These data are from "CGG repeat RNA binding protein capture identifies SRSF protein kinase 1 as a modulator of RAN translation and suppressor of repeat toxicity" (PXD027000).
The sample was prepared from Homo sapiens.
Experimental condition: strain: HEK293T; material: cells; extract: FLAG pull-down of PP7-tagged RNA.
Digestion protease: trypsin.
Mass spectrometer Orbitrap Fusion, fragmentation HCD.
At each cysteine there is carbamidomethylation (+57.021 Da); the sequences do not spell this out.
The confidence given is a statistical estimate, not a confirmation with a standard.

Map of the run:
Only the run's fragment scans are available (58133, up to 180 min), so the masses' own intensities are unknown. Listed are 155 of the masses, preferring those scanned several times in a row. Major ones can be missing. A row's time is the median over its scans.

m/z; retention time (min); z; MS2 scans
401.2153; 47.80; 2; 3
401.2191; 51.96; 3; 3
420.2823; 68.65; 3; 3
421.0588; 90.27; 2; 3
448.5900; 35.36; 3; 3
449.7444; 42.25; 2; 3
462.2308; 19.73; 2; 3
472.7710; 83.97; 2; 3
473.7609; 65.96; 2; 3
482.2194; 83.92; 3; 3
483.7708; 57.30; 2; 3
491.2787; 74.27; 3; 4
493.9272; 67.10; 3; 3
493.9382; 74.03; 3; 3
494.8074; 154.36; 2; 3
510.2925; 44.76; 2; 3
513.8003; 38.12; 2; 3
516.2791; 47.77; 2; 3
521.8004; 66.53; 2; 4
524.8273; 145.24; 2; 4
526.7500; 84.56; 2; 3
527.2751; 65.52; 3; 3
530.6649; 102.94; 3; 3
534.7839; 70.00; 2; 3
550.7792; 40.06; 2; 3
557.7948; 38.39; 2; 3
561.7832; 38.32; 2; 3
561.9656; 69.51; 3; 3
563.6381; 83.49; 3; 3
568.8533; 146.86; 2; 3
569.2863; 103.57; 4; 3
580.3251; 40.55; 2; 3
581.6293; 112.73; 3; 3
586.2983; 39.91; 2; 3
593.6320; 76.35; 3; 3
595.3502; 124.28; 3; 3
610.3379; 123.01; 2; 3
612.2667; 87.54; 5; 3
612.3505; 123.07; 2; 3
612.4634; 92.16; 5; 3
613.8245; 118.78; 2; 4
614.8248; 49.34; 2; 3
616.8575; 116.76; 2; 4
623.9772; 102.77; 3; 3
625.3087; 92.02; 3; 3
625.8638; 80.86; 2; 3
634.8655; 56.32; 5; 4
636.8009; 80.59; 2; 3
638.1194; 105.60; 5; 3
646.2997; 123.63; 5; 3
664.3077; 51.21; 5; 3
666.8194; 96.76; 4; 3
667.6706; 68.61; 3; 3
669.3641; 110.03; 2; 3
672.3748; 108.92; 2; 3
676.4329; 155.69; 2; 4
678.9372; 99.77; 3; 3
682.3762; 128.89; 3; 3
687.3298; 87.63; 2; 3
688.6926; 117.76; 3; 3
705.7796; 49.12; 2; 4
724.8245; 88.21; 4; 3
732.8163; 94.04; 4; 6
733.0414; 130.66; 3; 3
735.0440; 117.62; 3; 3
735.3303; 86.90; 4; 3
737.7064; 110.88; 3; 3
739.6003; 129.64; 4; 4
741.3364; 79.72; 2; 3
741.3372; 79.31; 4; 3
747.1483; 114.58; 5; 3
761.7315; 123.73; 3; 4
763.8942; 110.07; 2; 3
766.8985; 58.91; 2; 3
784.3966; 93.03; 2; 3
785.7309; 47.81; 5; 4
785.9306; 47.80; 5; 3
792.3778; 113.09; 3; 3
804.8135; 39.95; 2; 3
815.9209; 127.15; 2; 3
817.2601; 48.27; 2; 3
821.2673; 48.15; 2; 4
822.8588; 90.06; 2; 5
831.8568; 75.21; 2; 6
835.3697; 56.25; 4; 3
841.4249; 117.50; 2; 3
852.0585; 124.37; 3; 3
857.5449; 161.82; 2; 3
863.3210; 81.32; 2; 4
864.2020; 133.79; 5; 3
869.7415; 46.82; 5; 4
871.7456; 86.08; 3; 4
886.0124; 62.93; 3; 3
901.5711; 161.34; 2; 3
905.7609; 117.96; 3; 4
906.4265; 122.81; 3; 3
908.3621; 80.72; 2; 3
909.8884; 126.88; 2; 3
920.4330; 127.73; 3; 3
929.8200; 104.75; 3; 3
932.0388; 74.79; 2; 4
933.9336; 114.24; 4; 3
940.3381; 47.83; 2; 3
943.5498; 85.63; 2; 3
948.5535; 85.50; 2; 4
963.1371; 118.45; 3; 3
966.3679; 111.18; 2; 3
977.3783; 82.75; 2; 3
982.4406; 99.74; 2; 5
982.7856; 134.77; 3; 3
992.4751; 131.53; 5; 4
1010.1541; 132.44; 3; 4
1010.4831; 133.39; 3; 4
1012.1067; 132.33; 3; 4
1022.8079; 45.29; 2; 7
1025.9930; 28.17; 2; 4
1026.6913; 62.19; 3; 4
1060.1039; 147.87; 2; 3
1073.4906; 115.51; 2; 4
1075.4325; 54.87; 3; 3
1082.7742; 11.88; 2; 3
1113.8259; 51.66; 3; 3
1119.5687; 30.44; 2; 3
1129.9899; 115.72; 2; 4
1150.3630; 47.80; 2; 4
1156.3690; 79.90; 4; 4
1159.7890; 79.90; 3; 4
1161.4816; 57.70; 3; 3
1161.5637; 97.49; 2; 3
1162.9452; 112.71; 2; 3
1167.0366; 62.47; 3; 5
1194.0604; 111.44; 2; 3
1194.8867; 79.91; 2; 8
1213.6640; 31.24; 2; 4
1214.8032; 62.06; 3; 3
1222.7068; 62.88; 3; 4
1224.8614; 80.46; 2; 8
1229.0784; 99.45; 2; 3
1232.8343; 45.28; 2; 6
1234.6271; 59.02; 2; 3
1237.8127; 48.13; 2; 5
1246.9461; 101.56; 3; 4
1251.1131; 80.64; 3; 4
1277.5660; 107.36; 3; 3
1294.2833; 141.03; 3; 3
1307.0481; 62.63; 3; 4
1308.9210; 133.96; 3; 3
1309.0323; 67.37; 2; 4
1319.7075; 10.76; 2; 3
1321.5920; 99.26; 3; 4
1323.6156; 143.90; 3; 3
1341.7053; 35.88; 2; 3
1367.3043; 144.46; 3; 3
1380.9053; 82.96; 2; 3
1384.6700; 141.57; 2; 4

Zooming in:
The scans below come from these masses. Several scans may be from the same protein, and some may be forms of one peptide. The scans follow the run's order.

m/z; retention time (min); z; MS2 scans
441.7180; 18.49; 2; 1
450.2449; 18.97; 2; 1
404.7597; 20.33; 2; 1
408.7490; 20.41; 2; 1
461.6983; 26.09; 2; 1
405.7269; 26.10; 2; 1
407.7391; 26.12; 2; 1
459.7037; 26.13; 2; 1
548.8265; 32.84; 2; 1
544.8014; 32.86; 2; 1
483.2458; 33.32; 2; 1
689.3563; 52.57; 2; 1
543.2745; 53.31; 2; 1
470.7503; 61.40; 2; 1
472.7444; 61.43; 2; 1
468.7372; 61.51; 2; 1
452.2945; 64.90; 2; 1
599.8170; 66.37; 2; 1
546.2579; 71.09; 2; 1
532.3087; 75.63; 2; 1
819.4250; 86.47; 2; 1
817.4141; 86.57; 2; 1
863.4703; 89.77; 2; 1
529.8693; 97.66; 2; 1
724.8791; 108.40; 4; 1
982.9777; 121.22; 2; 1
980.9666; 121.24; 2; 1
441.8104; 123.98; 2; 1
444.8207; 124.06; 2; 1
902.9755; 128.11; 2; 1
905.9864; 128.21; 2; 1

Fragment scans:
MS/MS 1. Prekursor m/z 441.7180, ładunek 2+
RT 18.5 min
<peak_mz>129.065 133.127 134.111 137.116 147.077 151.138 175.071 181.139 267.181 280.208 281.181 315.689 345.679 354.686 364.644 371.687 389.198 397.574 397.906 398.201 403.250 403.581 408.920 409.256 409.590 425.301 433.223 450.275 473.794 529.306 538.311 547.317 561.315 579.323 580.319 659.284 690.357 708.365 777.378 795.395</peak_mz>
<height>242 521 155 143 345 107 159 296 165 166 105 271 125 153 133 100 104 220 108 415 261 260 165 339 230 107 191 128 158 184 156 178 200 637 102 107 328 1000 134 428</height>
Fragment ions:
y3 +R(+10)EK(+8) 450.28
y4 +E 579.32
y5 +E 708.37
y5^2+ 354.69
y6 +S 795.40
y6^2+ 398.20
b2 +SS 175.07
y1-H2O 137.12
y4-H2O 561.32
y5-H2O 690.36
y5-H2O^2+ 345.68
y6-H2O 777.38
y6-H2O^2+ 389.20
a2 147.08
Likeliest peptide: SSEER(+10)EK(+8)
Certainty: 98%
Protein: Protein FAM133B (FAM133B, Q5BKY9)

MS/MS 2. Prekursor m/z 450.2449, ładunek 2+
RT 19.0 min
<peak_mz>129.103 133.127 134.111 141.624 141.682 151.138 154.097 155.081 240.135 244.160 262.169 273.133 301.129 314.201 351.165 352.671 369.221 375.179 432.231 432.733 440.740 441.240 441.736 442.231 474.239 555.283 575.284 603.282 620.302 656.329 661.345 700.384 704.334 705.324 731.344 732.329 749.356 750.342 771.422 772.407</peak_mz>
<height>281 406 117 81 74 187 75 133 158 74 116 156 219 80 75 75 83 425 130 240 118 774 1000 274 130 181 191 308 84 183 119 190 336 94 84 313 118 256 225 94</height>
Fragment ions:
y1 +K(+4) 151.14
y5 700.38
y6 +A 771.42
b5 620.30
b6 +E 749.36
b6^2+ 375.18
y1-H2O 133.13
y1-NH3 134.11
y2-H2O 262.17
b4-NH3 474.24
b5-NH3 603.28
b6-H2O 731.34
b6-NH3 732.33
p-H2O^2+ 441.24
p-NH3^2+ 441.74
Likeliest peptide: QAER(+6)EEK(+4)
Certainty: 99%
Protein: Small nuclear ribonucleoprotein-associated proteins B and B' (SNRPB, P14678)

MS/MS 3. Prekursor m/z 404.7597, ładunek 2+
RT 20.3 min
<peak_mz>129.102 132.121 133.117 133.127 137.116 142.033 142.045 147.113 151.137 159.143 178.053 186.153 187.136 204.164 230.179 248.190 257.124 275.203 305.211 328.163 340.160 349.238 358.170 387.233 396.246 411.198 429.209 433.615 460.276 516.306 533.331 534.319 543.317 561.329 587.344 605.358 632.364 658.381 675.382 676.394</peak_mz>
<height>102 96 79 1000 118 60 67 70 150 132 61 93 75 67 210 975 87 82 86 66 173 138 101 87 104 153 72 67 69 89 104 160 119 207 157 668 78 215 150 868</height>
Fragment ions:
y1 +K(+4) 151.14
y2 +P 248.19
y3 +T 349.24
y6 +GGA 534.32
y7 +A 605.36
y8 +A 676.39
b2 +K(+4)A 204.16
b3 +A 275.20
b6 +GGA 460.28
b7 +T 561.33
b8 +P 658.38
y1-H2O 133.13
y2-H2O 230.18
y6-H2O 516.31
y7-H2O 587.34
b2-H2O 186.15
b2-NH3 187.14
b7-H2O 543.32
a7 533.33
p-NH3^2+ 396.25
internal-AAGG 257.12
Likeliest peptide: K(+4)AAGGATPK(+4)
Certainty: 99%
Protein: Histone H1.2 (H1-2, P16403)

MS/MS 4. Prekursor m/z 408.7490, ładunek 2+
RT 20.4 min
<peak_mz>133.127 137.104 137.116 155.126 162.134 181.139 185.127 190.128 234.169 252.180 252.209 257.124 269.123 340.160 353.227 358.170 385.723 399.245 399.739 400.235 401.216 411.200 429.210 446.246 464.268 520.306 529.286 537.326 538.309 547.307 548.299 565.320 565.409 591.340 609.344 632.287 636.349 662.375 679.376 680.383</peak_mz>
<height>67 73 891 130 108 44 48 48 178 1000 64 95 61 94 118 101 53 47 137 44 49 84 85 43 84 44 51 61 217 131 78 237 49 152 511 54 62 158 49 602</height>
Fragment ions:
y1 +K(+8) 155.13
y2 +P 252.18
y3 +T 353.23
y6 +GGA 538.31
y7 +A 609.34
y8 +A 680.38
b6 464.27
b7 +T 565.32
b8 +P 662.38
y1-H2O 137.12
y2-H2O 234.17
y7-H2O 591.34
b7-H2O 547.31
b7-NH3 548.30
a7 537.33
p-H2O^2+ 399.74
p-NH3^2+ 400.24
internal-AAGG 257.12
Likeliest peptide: K(+8)AAGGATPK(+8)
Certainty: 99%
Protein: Histone H1.2 (H1-2, P16403)

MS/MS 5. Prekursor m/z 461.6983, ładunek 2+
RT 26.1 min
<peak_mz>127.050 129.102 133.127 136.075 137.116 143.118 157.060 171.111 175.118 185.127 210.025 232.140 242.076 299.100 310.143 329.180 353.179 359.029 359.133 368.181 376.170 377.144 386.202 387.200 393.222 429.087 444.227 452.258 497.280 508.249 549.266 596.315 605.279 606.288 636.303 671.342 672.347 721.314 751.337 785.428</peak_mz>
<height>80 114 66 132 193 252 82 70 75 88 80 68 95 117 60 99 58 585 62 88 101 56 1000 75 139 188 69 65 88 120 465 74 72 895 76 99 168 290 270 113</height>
Fragment ions:
y1 +R(+10) 185.13
y3 +SG 329.18
y4 +G 386.20
y5 +Y 549.27
y6 +G 606.29
y7 +D 721.31
b4-H2O 299.10
imm Y 136.08
Likeliest peptide: GGSDGYGSGR(+10)
Certainty: 99%
Protein: Heterogeneous nuclear ribonucleoproteins A2/B1 (HNRNPA2B1, P22626)

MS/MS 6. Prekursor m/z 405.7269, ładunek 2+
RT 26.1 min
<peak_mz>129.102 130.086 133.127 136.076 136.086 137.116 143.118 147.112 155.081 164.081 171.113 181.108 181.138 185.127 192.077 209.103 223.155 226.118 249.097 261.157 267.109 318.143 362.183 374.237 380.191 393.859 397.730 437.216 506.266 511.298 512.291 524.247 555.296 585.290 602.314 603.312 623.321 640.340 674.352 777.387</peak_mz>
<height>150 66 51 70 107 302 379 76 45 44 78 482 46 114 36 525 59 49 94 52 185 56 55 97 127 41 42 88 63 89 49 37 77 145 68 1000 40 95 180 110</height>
Fragment ions:
y1 +K 147.11
y2 +N 261.16
y3 +I 374.24
y4 +H 511.30
y5 +E 640.34
b2 +AV 171.11
b4 +EH 437.22
y1-H2O 129.10
y1-NH3 130.09
y5-NH3 623.32
a2 143.12
Likeliest peptide: AVEHINK
Certainty: 95%
Protein: Alpha-enolase (ENO1, P06733)

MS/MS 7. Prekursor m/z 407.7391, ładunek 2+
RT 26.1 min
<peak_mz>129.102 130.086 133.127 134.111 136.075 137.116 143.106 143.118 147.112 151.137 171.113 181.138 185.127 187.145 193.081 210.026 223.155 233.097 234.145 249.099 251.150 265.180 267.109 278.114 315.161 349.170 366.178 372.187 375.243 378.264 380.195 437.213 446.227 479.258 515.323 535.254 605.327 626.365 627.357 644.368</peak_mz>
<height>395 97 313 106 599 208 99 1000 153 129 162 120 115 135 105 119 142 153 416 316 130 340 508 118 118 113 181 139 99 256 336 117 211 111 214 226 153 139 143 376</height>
Compared with scan 6, the neutral mass is about 4.02 Da heavier. Recurring here: that scan's b2 and b4. Shifted by that mass: that scan's y1 to 151.14, y2 to 265.18, y3 to 378.26, y4 to 515.32, y5 to 644.37.
Fragment ions:
y1 +K(+4) 151.14
y2 +N 265.18
y3 +I 378.26
y4 +H 515.32
y5 +E 644.37
b2 +AV 171.11
b4 +EH 437.21
y1-H2O 133.13
y1-NH3 134.11
a2 143.12
internal-VEH 366.18
internal-EHI 380.20
internal-VEHI 479.26
Likeliest peptide: AVEHINK(+4)
Certainty: 99%
Protein: Alpha-enolase (ENO1, P06733)

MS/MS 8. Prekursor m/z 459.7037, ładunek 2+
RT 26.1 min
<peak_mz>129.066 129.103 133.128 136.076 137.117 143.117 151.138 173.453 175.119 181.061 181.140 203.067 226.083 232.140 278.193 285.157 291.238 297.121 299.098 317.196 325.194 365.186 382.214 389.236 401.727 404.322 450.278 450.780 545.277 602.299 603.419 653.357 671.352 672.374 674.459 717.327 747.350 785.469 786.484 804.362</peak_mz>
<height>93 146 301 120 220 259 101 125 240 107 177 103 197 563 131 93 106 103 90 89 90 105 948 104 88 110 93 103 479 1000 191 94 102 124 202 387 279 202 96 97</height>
Compared with scan 5, the neutral mass is about 3.99 Da lighter. Shifted by that mass: scan 5's y1 to 181.14, y3 to 325.19, y4 to 382.21, y5 to 545.28, y6 to 602.30.
Fragment ions:
y1 +R(+6) 181.14
y3 +SG 325.19
y4 +G 382.21
y5 +Y 545.28
y6 +G 602.30
y7 +D 717.33
y8 +S 804.36
y4-NH3 365.19
b4-H2O 299.10
internal-SD 203.07
imm Y 136.08
Likeliest peptide: GGSDGYGSGR(+6)
Certainty: 99%
Protein: Heterogeneous nuclear ribonucleoproteins A2/B1 (HNRNPA2B1, P22626)

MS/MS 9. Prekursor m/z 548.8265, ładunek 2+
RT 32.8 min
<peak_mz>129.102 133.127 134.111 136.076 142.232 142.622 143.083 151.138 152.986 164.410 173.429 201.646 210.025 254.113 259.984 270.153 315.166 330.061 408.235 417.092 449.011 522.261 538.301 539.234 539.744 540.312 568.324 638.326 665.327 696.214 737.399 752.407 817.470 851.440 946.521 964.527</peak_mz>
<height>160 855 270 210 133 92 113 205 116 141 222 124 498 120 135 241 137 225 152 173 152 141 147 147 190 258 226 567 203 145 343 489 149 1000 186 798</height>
Fragment ions:
y1 +K(+4) 151.14
y3 +QE 408.24
y5 +TE 638.33
y6 +V 737.40
y7 +N 851.44
y8 +L 964.53
b7 817.47
b8 +E 946.52
y1-H2O 133.13
y1-NH3 134.11
p-NH3^2+ 540.31
internal-NVT 315.17
Likeliest peptide: K(+4)LNVTEQEK(+4)
Certainty: 99%
Protein: Alpha-enolase (ENO1, P06733)

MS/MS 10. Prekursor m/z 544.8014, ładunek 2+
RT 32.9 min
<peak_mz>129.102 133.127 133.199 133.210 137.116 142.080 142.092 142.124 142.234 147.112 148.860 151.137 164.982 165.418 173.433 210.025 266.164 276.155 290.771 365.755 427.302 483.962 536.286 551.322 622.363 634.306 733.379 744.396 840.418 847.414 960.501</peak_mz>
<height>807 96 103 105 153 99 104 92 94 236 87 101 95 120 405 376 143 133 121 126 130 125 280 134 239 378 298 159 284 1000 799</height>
Fragment ions:
y1 +K 147.11
y2 +E 276.16
y5 +TEQ 634.31
y6 +V 733.38
y7 +N 847.41
y8 +L 960.50
y1-H2O 129.10
p-NH3^2+ 536.29
Likeliest peptide: KLNVTEQEK
Certainty: 99%
Protein: Alpha-enolase (ENO1, P06733)

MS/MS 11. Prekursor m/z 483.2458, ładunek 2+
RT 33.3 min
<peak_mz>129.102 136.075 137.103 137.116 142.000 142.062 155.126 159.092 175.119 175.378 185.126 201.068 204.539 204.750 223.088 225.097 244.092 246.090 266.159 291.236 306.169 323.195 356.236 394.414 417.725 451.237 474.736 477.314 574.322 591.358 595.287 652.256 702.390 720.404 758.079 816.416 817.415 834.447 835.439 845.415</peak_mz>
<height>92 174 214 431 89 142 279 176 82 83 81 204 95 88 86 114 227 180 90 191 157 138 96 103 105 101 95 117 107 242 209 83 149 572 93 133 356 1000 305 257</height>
Fragment ions:
y1 +K(+8) 155.13
y2 +K(+8) 291.24
y3 +W 477.31
y4 +N 591.36
y5 +E 720.40
y6 +N 834.45
y6^2+ 417.73
b2 +MN 246.09
y1-H2O 137.12
y5-H2O 702.39
y6-NH3 817.42
p-NH3^2+ 474.74
internal-NE 244.09
internal-WK(+8) 323.20
imm W 159.09
Likeliest peptide: MNENWK(+8)K(+8)
Certainty: 99%
Protein: Protein FAM133B (FAM133B, Q5BKY9) (or a close relative)

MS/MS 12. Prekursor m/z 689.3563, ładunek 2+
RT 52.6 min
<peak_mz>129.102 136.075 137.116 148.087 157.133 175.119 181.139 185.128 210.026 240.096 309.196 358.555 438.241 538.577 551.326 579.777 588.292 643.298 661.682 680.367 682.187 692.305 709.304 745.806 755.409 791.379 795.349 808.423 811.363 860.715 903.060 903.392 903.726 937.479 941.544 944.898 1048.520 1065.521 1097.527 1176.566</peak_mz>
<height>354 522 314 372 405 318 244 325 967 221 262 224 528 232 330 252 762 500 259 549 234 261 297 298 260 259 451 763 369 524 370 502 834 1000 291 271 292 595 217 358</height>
Fragment ions:
y1 +R(+6) 181.14
y2 +Q 309.20
y3 +E 438.24
y4 +I 551.33
y5 +E 680.37
y6 +Q 808.42
y7 +E 937.48
y8 +Q 1065.52
b2 +AL 185.13
y8-NH3 1048.52
y9-NH3 1176.57
y9-H2O^2+ 588.29
a2 157.13
Likeliest peptide: ALQQEQEIEQR(+6)
Certainty: 99%
Protein: Transcriptional repressor p66-alpha (GATAD2A, Q86YP4) (or a close relative)

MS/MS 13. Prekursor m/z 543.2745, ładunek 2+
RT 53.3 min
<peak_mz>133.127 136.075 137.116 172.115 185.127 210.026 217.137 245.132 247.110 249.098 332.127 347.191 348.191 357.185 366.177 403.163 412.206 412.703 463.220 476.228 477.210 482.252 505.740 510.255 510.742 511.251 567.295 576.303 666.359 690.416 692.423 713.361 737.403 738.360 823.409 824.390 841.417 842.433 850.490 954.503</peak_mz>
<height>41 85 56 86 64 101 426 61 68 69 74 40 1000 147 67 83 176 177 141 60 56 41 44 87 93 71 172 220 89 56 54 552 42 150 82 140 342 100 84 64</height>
Fragment ions:
y1 +R(+10) 185.13
y2 +Y 348.19
y3 +D 463.22
y4 +I 576.30
y5 +H 713.36
y5^2+ 357.19
y6 +Q 841.42
y7 +L 954.50
b2 +ML 245.13
b4 +QH 510.26
b6 +ID 738.36
y6-H2O 823.41
y6-NH3 824.39
y6-H2O^2+ 412.21
y6-NH3^2+ 412.70
a2 217.14
a4 482.25
internal-HID 366.18
imm Y 136.08
Likeliest peptide: MLQHIDYR(+10)
Certainty: 99%
Protein: Small nuclear ribonucleoprotein-associated proteins B and B' (SNRPB, P14678) (or a close relative)

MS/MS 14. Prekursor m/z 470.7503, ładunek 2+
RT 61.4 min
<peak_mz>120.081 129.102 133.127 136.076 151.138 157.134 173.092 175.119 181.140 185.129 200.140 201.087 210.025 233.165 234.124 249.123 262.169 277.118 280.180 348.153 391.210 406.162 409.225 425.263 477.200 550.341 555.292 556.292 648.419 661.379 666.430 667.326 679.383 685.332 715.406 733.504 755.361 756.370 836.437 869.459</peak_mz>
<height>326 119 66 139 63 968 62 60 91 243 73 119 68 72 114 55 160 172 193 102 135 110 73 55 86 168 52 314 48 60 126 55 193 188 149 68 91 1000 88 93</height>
Fragment ions:
y1 +K(+4) 151.14
y2 +E 280.18
y3 +E 409.23
y4 +F 556.29
y5 +E 685.33
y6 +A 756.37
y7 +L 869.46
b2 +AL 185.13
y1-H2O 133.13
y2-H2O 262.17
y3-H2O 391.21
y5-H2O 667.33
a2 157.13
internal-AE-CO 173.09
internal-AE 201.09
internal-EF-CO 249.12
internal-EF 277.12
internal-AEF 348.15
internal-EFE 406.16
internal-AEFE 477.20
imm F 120.08
Likeliest peptide: ALAEFEEK(+4)
Certainty: 99%
Protein: Protein FAM133B (FAM133B, Q5BKY9) (or a close relative)

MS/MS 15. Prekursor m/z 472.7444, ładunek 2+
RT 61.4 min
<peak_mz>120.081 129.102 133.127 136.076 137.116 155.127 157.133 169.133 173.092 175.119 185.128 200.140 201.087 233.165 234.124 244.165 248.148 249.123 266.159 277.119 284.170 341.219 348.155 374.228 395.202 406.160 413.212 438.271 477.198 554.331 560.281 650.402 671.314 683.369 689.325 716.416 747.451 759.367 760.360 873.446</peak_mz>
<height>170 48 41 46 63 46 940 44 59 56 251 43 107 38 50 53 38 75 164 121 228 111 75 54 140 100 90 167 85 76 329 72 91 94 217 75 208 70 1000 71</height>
Relative to scan 14, the neutral mass is about 3.99 Da heavier. The peaks in common include scan 14's b2. Moved by the same mass: that scan's y1 to 155.13, y2 to 284.17, y3 to 413.21, y4 to 560.28, y5 to 689.33.
Fragment ions:
y1 +K(+8) 155.13
y2 +E 284.17
y3 +E 413.21
y4 +F 560.28
y5 +E 689.33
y6 +A 760.36
y7 +L 873.45
b2 +AL 185.13
y1-H2O 137.12
y2-H2O 266.16
y3-H2O 395.20
y5-H2O 671.31
a2 157.13
internal-AE-CO 173.09
internal-AE 201.09
internal-EF-CO 249.12
internal-EF 277.12
internal-AEF 348.16
internal-EFE 406.16
internal-AEFE 477.20
imm F 120.08
Likeliest peptide: ALAEFEEK(+8)
Certainty: 99%
Protein: Protein FAM133B (FAM133B, Q5BKY9) (or a close relative)

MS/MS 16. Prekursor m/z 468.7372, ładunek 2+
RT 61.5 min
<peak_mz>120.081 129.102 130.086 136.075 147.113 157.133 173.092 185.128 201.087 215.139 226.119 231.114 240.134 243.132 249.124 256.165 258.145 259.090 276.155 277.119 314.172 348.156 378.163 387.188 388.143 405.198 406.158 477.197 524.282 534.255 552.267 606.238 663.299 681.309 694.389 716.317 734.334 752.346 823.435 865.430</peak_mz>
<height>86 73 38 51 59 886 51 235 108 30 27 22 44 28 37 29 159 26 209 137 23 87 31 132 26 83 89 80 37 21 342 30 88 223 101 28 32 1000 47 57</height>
Against scan 14, this peptide measures about 4.03 Da lighter. Shared peaks include scan 14's b2. Shifted by that mass: that scan's y1 to 147.11, y2 to 276.16, y3 to 405.20, y4 to 552.27, y5 to 681.31.
Fragment ions:
y1 +K 147.11
y2 +E 276.16
y3 +E 405.20
y4 +F 552.27
y5 +E 681.31
y6 +A 752.35
y7 +L 865.43
b2 +AL 185.13
b3 +A 256.17
y1-H2O 129.10
y1-NH3 130.09
y2-H2O 258.15
y3-H2O 387.19
y4-H2O 534.26
y5-H2O 663.30
y6-H2O 734.33
a2 157.13
internal-AE-CO 173.09
internal-AE 201.09
internal-EF-CO 249.12
internal-EE 259.09
internal-EF 277.12
internal-LAE 314.17
internal-AEF 348.16
internal-EFE 406.16
internal-AEFE 477.20
imm F 120.08
Likeliest peptide: ALAEFEEK
Certainty: 99%
Protein: Protein FAM133B (FAM133B, Q5BKY9) (or a close relative)

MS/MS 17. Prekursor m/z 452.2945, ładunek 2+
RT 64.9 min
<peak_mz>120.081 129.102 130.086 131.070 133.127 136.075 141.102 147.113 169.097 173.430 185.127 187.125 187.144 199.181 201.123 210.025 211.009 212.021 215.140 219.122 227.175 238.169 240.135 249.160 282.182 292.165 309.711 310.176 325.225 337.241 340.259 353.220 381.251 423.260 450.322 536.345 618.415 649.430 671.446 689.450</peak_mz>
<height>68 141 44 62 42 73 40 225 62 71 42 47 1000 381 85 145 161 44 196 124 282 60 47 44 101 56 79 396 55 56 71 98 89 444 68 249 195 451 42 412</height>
Fragment ions:
y2 +SK(+4) 238.17
y3 +V 337.24
y4 +L 450.32
y6 +PA 618.42
y6^2+ 309.71
y7 +A 689.45
b2 +TI 215.14
y1-H2O 133.13
y7-H2O 671.45
a2 187.14
internal-APA 240.14
internal-IAP 282.18
internal-IAPA 353.22
internal-PALV 381.25
Likeliest peptide: TIAPALVSK(+4)
Certainty: 99%
Protein: Alpha-enolase (ENO1, P06733)

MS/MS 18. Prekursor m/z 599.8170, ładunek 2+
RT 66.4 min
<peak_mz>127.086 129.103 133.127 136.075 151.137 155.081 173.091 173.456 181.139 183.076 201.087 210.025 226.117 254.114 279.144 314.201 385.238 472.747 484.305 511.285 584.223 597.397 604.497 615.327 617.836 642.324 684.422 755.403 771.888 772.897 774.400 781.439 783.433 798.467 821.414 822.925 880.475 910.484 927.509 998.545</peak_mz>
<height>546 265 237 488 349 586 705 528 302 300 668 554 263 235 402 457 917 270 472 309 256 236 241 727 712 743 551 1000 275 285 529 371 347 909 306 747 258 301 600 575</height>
Fragment ions:
y1 +K(+4) 151.14
y2 +Y 314.20
y3 +A 385.24
y4 +V 484.31
y6 +SL 684.42
y7 +N 798.47
y8 +E 927.51
y9 +A 998.55
b2 +EA 201.09
y1-H2O 133.13
y7-NH3 781.44
y8-NH3 910.48
b2-H2O 183.08
b3-H2O 254.11
a2 173.09
imm Y 136.08
Likeliest peptide: EAAENSLVAYK(+4)
Certainty: 99%
Protein: 14-3-3 protein epsilon (YWHAE, P62258)

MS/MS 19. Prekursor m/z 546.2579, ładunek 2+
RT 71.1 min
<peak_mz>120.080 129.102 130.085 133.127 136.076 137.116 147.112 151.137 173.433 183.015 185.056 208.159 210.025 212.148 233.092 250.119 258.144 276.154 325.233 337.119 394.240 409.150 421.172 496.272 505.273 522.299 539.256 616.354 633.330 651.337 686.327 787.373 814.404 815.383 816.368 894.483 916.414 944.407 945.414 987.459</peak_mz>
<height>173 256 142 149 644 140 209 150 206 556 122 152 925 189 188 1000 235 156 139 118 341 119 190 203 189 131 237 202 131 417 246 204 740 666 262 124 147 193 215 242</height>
Fragment ions:
y1 +K(+4) 151.14
y2 +G 208.16
y3 +W 394.24
y4 +Q 522.30
y5 +E 651.34
y6 +Y 814.40
y1-H2O 133.13
y4-NH3 505.27
y5-H2O 633.33
a2 250.12
internal-YEQ 421.17
imm Y 136.08
Likeliest peptide: NYYEQWGK(+4)
Certainty: 99%
Protein: Heterogeneous nuclear ribonucleoproteins A2/B1 (HNRNPA2B1, P22626)

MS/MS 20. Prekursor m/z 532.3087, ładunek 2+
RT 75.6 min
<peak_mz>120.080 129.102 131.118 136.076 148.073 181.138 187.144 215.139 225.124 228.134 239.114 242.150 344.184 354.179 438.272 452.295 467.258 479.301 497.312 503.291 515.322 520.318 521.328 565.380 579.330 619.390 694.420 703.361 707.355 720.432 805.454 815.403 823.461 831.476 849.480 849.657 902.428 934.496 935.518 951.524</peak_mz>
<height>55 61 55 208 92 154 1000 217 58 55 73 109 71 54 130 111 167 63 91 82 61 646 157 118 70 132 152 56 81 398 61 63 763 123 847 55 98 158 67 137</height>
Fragment ions:
y1 +R(+6) 181.14
y4 +PLE 520.32
y5 +V 619.39
y6 +T 720.43
y7 +E 849.48
b2 +TL 215.14
b3 +E 344.18
y4-NH3 503.29
y7-H2O 831.48
a2 187.14
Likeliest peptide: TLETVPLER(+6)
Certainty: 99%
Protein: Heterogeneous nuclear ribonucleoproteins A2/B1 (HNRNPA2B1, P22626)

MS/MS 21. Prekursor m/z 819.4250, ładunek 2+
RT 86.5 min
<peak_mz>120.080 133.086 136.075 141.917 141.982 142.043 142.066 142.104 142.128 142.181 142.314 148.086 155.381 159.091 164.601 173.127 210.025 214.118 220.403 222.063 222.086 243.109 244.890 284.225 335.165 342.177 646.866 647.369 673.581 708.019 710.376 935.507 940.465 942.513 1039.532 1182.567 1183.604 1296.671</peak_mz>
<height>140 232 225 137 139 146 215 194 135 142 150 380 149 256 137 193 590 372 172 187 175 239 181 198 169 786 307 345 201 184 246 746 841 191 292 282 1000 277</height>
Fragment ions:
y6 710.38
y8 +TE 940.47
y9 +V 1039.53
y12 +IGS 1296.67
b2 +VN 214.12
b3 +Q 342.18
Likeliest peptide: VNQIGSVTESLQACK(+4)
Certainty: 80%
Alternative assignments: VNQIGSVTESIQACK(+4) [10%]
Leucine and isoleucine cannot be told apart here.
Protein: Alpha-enolase (ENO1, P06733) (or a close relative)

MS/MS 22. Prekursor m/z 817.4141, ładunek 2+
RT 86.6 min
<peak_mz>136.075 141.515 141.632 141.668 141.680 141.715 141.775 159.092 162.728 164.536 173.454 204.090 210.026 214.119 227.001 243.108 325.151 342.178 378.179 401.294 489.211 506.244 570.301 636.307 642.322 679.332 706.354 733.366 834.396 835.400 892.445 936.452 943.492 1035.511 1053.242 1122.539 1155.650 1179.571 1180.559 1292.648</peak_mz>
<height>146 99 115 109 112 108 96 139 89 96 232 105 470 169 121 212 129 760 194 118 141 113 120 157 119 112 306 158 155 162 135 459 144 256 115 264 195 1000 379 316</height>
Fragment ions:
y3 +ACK 378.18
y4 +Q 506.24
y6 +SL 706.35
y7 +E 835.40
y8 +T 936.45
y9 +V 1035.51
y10 +S 1122.54
y11 +G 1179.57
y12 +I 1292.65
b2 +VN 214.12
b3 +Q 342.18
y4-NH3 489.21
b3-NH3 325.15
internal-NQ 243.11
Likeliest peptide: VNQIGSVTESLQACK
Certainty: 75%
Alternative assignments: VNQIGSVTESIQACK [25%]
Leucine and isoleucine cannot be told apart here.
Protein: Alpha-enolase (ENO1, P06733) (or a close relative)

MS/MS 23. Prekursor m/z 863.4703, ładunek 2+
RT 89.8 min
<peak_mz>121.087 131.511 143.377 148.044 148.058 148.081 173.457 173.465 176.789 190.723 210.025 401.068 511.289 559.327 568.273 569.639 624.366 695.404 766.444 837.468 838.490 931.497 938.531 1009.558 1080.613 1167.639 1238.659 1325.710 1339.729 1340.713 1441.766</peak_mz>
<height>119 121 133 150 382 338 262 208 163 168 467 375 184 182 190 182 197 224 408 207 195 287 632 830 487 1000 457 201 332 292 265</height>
Fragment ions:
y5 511.29
y6 +I 624.37
y7 +A 695.40
y8 +A 766.44
y9 +A 837.47
y10 +T 938.53
y11 +A 1009.56
y12 +A 1080.61
y13 +S 1167.64
y14 +A 1238.66
y15 +T 1339.73
b16-H2O 1325.71
Likeliest peptide: IATTTASAATAAAIGATPR(+10)
Certainty: 99%
Protein: Nuclear mitotic apparatus protein 1 (NUMA1, Q14980)

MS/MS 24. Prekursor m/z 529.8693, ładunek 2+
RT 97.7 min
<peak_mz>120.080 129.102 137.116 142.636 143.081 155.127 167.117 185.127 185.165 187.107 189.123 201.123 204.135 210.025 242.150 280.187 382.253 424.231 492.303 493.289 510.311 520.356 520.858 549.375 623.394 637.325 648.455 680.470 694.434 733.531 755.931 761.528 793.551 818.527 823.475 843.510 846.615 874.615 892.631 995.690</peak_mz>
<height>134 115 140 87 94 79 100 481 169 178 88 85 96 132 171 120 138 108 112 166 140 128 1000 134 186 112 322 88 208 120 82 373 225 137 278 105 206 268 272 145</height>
Fragment ions:
y1 +R(+10) 185.13
y6 680.47
y7 +L 793.55
y8 +V 892.63
b5 549.38
b7 +VL 761.53
b8 +L 874.62
y1-H2O 167.12
a7 733.53
a8 846.62
p-H2O^2+ 520.86
Likeliest peptide: R(+10)VLGLVLLR(+10)
Certainty: 99%
Protein: Small nuclear ribonucleoprotein-associated proteins B and B' (SNRPB, P14678) (or a close relative)

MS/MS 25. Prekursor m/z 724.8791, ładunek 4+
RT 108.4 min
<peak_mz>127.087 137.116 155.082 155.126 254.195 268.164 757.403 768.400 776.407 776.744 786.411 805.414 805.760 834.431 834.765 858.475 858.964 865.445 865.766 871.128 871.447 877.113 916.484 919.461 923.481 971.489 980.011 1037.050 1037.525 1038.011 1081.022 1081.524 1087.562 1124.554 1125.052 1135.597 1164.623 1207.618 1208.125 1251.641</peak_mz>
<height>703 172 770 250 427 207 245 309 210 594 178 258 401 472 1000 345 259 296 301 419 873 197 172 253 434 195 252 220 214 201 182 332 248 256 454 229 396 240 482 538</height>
Fragment ions:
y1 +K(+8) 155.13
y2 +V 254.20
y13^2+ 858.48
y15^2+ +QD 980.01
y18^2+ +PTI 1135.60
y18^3+ 757.40
y19^3+ +G 776.41
y20^2+ +S 1207.62
y20^3+ 805.41
y21^3+ +S 834.43
y22^3+ +Q 877.11
b2 +GP 155.08
b3 +I 268.16
y1-H2O 137.12
y15-NH3^2+ 971.49
a2 127.09
y21^3+ iso1 834.77
y20^2+ iso1 1208.13
Likeliest peptide: GPIQSSGPTIQDYLNR(+10)PR(+10)PTWEEVK(+8)
Certainty: 90%
Protein: Protein FAM133B (FAM133B, Q5BKY9)

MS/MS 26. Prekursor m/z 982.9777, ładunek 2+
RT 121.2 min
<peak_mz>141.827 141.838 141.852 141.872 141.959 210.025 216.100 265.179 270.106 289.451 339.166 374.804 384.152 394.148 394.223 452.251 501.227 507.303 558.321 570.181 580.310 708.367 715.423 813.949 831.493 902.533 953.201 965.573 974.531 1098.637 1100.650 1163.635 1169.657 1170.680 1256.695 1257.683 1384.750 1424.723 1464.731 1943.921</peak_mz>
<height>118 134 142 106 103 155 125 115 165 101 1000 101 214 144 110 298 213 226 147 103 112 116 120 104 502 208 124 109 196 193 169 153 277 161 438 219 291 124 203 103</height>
Fragment ions:
y2 +NK(+4) 265.18
y3 +E 394.22
y4 +L 507.30
y7 +PNI 831.49
y8 +A 902.53
y11 +GGF 1163.64
y14 +GDE 1464.73
b5 501.23
b3-H2O 270.11
b4-H2O 384.15
Likeliest peptide: DATNVGDEGGFAPNILENK(+4)
Certainty: 90%
Protein: Alpha-enolase (ENO1, P06733)

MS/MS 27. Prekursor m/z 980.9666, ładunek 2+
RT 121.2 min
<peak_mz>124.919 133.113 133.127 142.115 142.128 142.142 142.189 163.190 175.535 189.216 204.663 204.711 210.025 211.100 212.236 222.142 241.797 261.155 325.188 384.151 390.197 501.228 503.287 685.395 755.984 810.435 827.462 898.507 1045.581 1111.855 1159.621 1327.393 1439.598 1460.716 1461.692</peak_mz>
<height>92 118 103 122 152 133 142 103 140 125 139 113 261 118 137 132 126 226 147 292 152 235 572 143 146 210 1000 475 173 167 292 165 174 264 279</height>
Compared with scan 26, the neutral mass is about 4.02 Da lighter. The peaks in common include that scan's b5. Moved by the same mass: scan 26's y2 to 261.16, y3 to 390.20, y4 to 503.29, y7 to 827.46, y8 to 898.51.
Fragment ions:
y2 +NK 261.16
y3 +E 390.20
y4 +L 503.29
y7 +PNI 827.46
y8 +A 898.51
y9 +F 1045.58
y11 +GG 1159.62
y14 +GDE 1460.72
b5 501.23
y7-NH3 810.44
b4-H2O 384.15
internal-PNI 325.19
Likeliest peptide: DATNVGDEGGFAPNILENK
Certainty: 90%
Protein: Alpha-enolase (ENO1, P06733)

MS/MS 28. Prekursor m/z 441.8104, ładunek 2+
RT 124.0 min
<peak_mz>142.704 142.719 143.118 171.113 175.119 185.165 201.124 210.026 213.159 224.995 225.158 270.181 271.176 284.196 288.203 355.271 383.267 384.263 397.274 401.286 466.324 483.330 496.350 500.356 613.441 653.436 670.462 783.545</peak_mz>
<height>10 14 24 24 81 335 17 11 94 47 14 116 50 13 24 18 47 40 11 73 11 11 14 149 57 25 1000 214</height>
Fragment ions:
y1 +R 175.12
y2 +L 288.20
y3 +L 401.29
y4 +V 500.36
y5 +L 613.44
y6 +G 670.46
y7 +L 783.55
b2 +VL 213.16
b3 +G 270.18
b4 +L 383.27
y2-NH3 271.18
y3-NH3 384.26
y4-NH3 483.33
y6-NH3 653.44
a2 185.17
a4 355.27
internal-LG-CO 143.12
internal-LG 171.11
internal-LGL 284.20
Likeliest peptide: VLGLVLLR
Certainty: 99%
Protein: Small nuclear ribonucleoprotein-associated proteins B and B' (SNRPB, P14678) (or a close relative)

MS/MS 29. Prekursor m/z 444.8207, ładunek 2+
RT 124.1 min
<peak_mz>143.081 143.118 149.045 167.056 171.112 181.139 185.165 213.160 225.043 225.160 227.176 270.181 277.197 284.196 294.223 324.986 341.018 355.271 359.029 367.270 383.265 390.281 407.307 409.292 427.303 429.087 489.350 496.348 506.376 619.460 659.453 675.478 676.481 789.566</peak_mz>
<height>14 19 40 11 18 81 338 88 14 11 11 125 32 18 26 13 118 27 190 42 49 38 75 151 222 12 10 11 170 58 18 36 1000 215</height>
Compared with scan 28, the neutral mass is about 6.02 Da heavier. The peaks in common include scan 28's b2, b3 and b4. Moved by the same mass: that scan's y1 to 181.14, y2 to 294.22, y3 to 407.31, y4 to 506.38, y5 to 619.46.
Fragment ions:
y1 +R(+6) 181.14
y2 +L 294.22
y3 +L 407.31
y4 +V 506.38
y5 +L 619.46
y6 +G 676.48
y7 +L 789.57
b2 +VL 213.16
b3 +G 270.18
b4 +L 383.27
y2-NH3 277.20
y3-NH3 390.28
y4-NH3 489.35
y6-NH3 659.45
a2 185.17
a4 355.27
internal-LG-CO 143.12
internal-LG 171.11
internal-LL 227.18
internal-LGL 284.20
Likeliest peptide: VLGLVLLR(+6)
Certainty: 99%
Protein: Small nuclear ribonucleoprotein-associated proteins B and B' (SNRPB, P14678) (or a close relative)

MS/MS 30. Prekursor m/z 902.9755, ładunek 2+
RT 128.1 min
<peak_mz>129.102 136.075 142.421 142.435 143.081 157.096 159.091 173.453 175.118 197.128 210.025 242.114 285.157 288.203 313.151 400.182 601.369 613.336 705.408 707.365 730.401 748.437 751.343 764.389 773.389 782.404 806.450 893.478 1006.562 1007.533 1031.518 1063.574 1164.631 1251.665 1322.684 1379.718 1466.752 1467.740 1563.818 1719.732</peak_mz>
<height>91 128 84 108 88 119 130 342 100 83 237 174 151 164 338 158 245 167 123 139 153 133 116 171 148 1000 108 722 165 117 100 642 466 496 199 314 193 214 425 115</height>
Fragment ions:
y1 +R 175.12
y2 +L 288.20
y5 +ALE 601.37
y6 +E 730.40
y7 +Y 893.48
y8 +I 1006.56
y9 +G 1063.57
y10 +T 1164.63
y11 +S 1251.67
y12 +A 1322.68
y13 +G 1379.72
y14 +S 1466.75
y15 +P 1563.82
y15^2+ 782.40
b2 +AA 143.08
y15-H2O^2+ 773.39
internal-VP 197.13
internal-PSG 242.11
internal-PSGA 313.15
internal-PSGAS 400.18
imm Y 136.08
Likeliest peptide: AAVPSGASTGIYEALELR
Certainty: 99%
Protein: Alpha-enolase (ENO1, P06733) (or a close relative)

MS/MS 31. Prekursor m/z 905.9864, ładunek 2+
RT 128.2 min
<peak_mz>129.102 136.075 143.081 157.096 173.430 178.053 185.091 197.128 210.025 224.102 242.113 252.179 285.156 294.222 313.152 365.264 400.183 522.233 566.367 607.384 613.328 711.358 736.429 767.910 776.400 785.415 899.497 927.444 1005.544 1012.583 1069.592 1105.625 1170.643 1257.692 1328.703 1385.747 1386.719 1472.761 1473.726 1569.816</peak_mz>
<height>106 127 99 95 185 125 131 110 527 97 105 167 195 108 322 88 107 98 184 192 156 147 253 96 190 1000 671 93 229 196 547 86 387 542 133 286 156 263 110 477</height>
Against scan 30, this peptide measures about 6.02 Da heavier. Shared peaks include that scan's b2. Shifted by that mass: that scan's y2 to 294.22, y5 to 607.38, y6 to 736.43, y7 to 899.50, y8 to 1012.58.
Fragment ions:
y2 +LR(+6) 294.22
y5 +ALE 607.38
y6 +E 736.43
y7 +Y 899.50
y8 +I 1012.58
y9 +G 1069.59
y10 +T 1170.64
y11 +S 1257.69
y12 +A 1328.70
y13 +G 1385.75
y14 +S 1472.76
y15 +P 1569.82
y15^2+ 785.42
b2 +AA 143.08
y15-H2O^2+ 776.40
internal-PS-CO 157.10
internal-PS 185.09
internal-VP 197.13
internal-PSG-H2O 224.10
internal-PSG 242.11
internal-PSGA 313.15
internal-PSGAS 400.18
imm Y 136.08
Likeliest peptide: AAVPSGASTGIYEALELR(+6)
Certainty: 99%
Protein: Alpha-enolase (ENO1, P06733) (or a close relative)

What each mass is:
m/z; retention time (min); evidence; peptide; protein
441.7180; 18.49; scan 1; SSEER(+10)EK(+8); FAM133B
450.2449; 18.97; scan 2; QAER(+6)EEK(+4); SNRPB
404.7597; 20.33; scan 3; K(+4)AAGGATPK(+4); H1-2
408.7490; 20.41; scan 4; K(+8)AAGGATPK(+8); H1-2
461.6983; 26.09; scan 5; GGSDGYGSGR(+10); HNRNPA2B1
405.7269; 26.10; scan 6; AVEHINK; ENO1
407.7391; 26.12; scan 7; AVEHINK(+4); ENO1
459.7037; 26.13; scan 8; GGSDGYGSGR(+6); HNRNPA2B1
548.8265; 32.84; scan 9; K(+4)LNVTEQEK(+4); ENO1
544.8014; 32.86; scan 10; KLNVTEQEK; ENO1
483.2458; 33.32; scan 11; MNENWK(+8)K(+8); FAM133B (or a close relative)
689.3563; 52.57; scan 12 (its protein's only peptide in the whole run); ALQQEQEIEQR(+6); GATAD2A (or a close relative) (rests on one peptide)
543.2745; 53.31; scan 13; MLQHIDYR(+10); SNRPB (or a close relative)
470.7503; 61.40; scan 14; ALAEFEEK(+4); FAM133B (or a close relative)
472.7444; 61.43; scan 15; ALAEFEEK(+8); FAM133B (or a close relative)
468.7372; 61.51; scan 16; ALAEFEEK; FAM133B (or a close relative)
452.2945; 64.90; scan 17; TIAPALVSK(+4); ENO1
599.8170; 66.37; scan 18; EAAENSLVAYK(+4); YWHAE
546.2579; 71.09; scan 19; NYYEQWGK(+4); HNRNPA2B1
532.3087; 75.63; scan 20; TLETVPLER(+6); HNRNPA2B1
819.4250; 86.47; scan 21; VNQIGSVTESLQACK(+4) (I or L uncertain); ENO1 (or a close relative)
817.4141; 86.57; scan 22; VNQIGSVTESLQACK (I or L uncertain); ENO1 (or a close relative)
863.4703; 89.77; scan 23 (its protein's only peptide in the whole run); IATTTASAATAAAIGATPR(+10); NUMA1 (rests on one peptide)
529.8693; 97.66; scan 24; R(+10)VLGLVLLR(+10); SNRPB (or a close relative)
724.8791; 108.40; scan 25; GPIQSSGPTIQDYLNR(+10)PR(+10)PTWEEVK(+8); FAM133B
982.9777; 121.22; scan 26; DATNVGDEGGFAPNILENK(+4); ENO1
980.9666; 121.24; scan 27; DATNVGDEGGFAPNILENK; ENO1
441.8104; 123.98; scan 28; VLGLVLLR; SNRPB (or a close relative)
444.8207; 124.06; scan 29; VLGLVLLR(+6); SNRPB (or a close relative)
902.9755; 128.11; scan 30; AAVPSGASTGIYEALELR; ENO1 (or a close relative)
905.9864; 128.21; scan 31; AAVPSGASTGIYEALELR(+6); ENO1 (or a close relative)

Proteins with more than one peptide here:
- Scans 1, 11, 14, 15, 16 and 25: 4 peptides of Protein FAM133B (FAM133B, Q5BKY9). These scans cover residues 21-45, 57-71 and 211-217 of its 247 residues. 2 of the peptides could also come from a close relative.
- Scans 2, 13, 24, 28 and 29: 4 peptides of Small nuclear ribonucleoprotein-associated proteins B and B' (SNRPB, P14678). These scans cover residues 9-16 and 58-73 of its 240 residues. 3 of the peptides could also come from a close relative.
- Scans 5, 8, 19 and 20: 3 peptides of Heterogeneous nuclear ribonucleoproteins A2/B1 (HNRNPA2B1, P22626). These scans cover residues 4-12, 39-46 and 229-238 of its 353 residues.
- Scans 6, 7, 9, 10, 17, 21, 22, 26, 27, 30 and 31: 6 peptides of Alpha-enolase (ENO1, P06733). These scans cover residues 33-50, 65-89, 203-221 and 344-358 of its 434 residues. 2 of the peptides could also come from a close relative.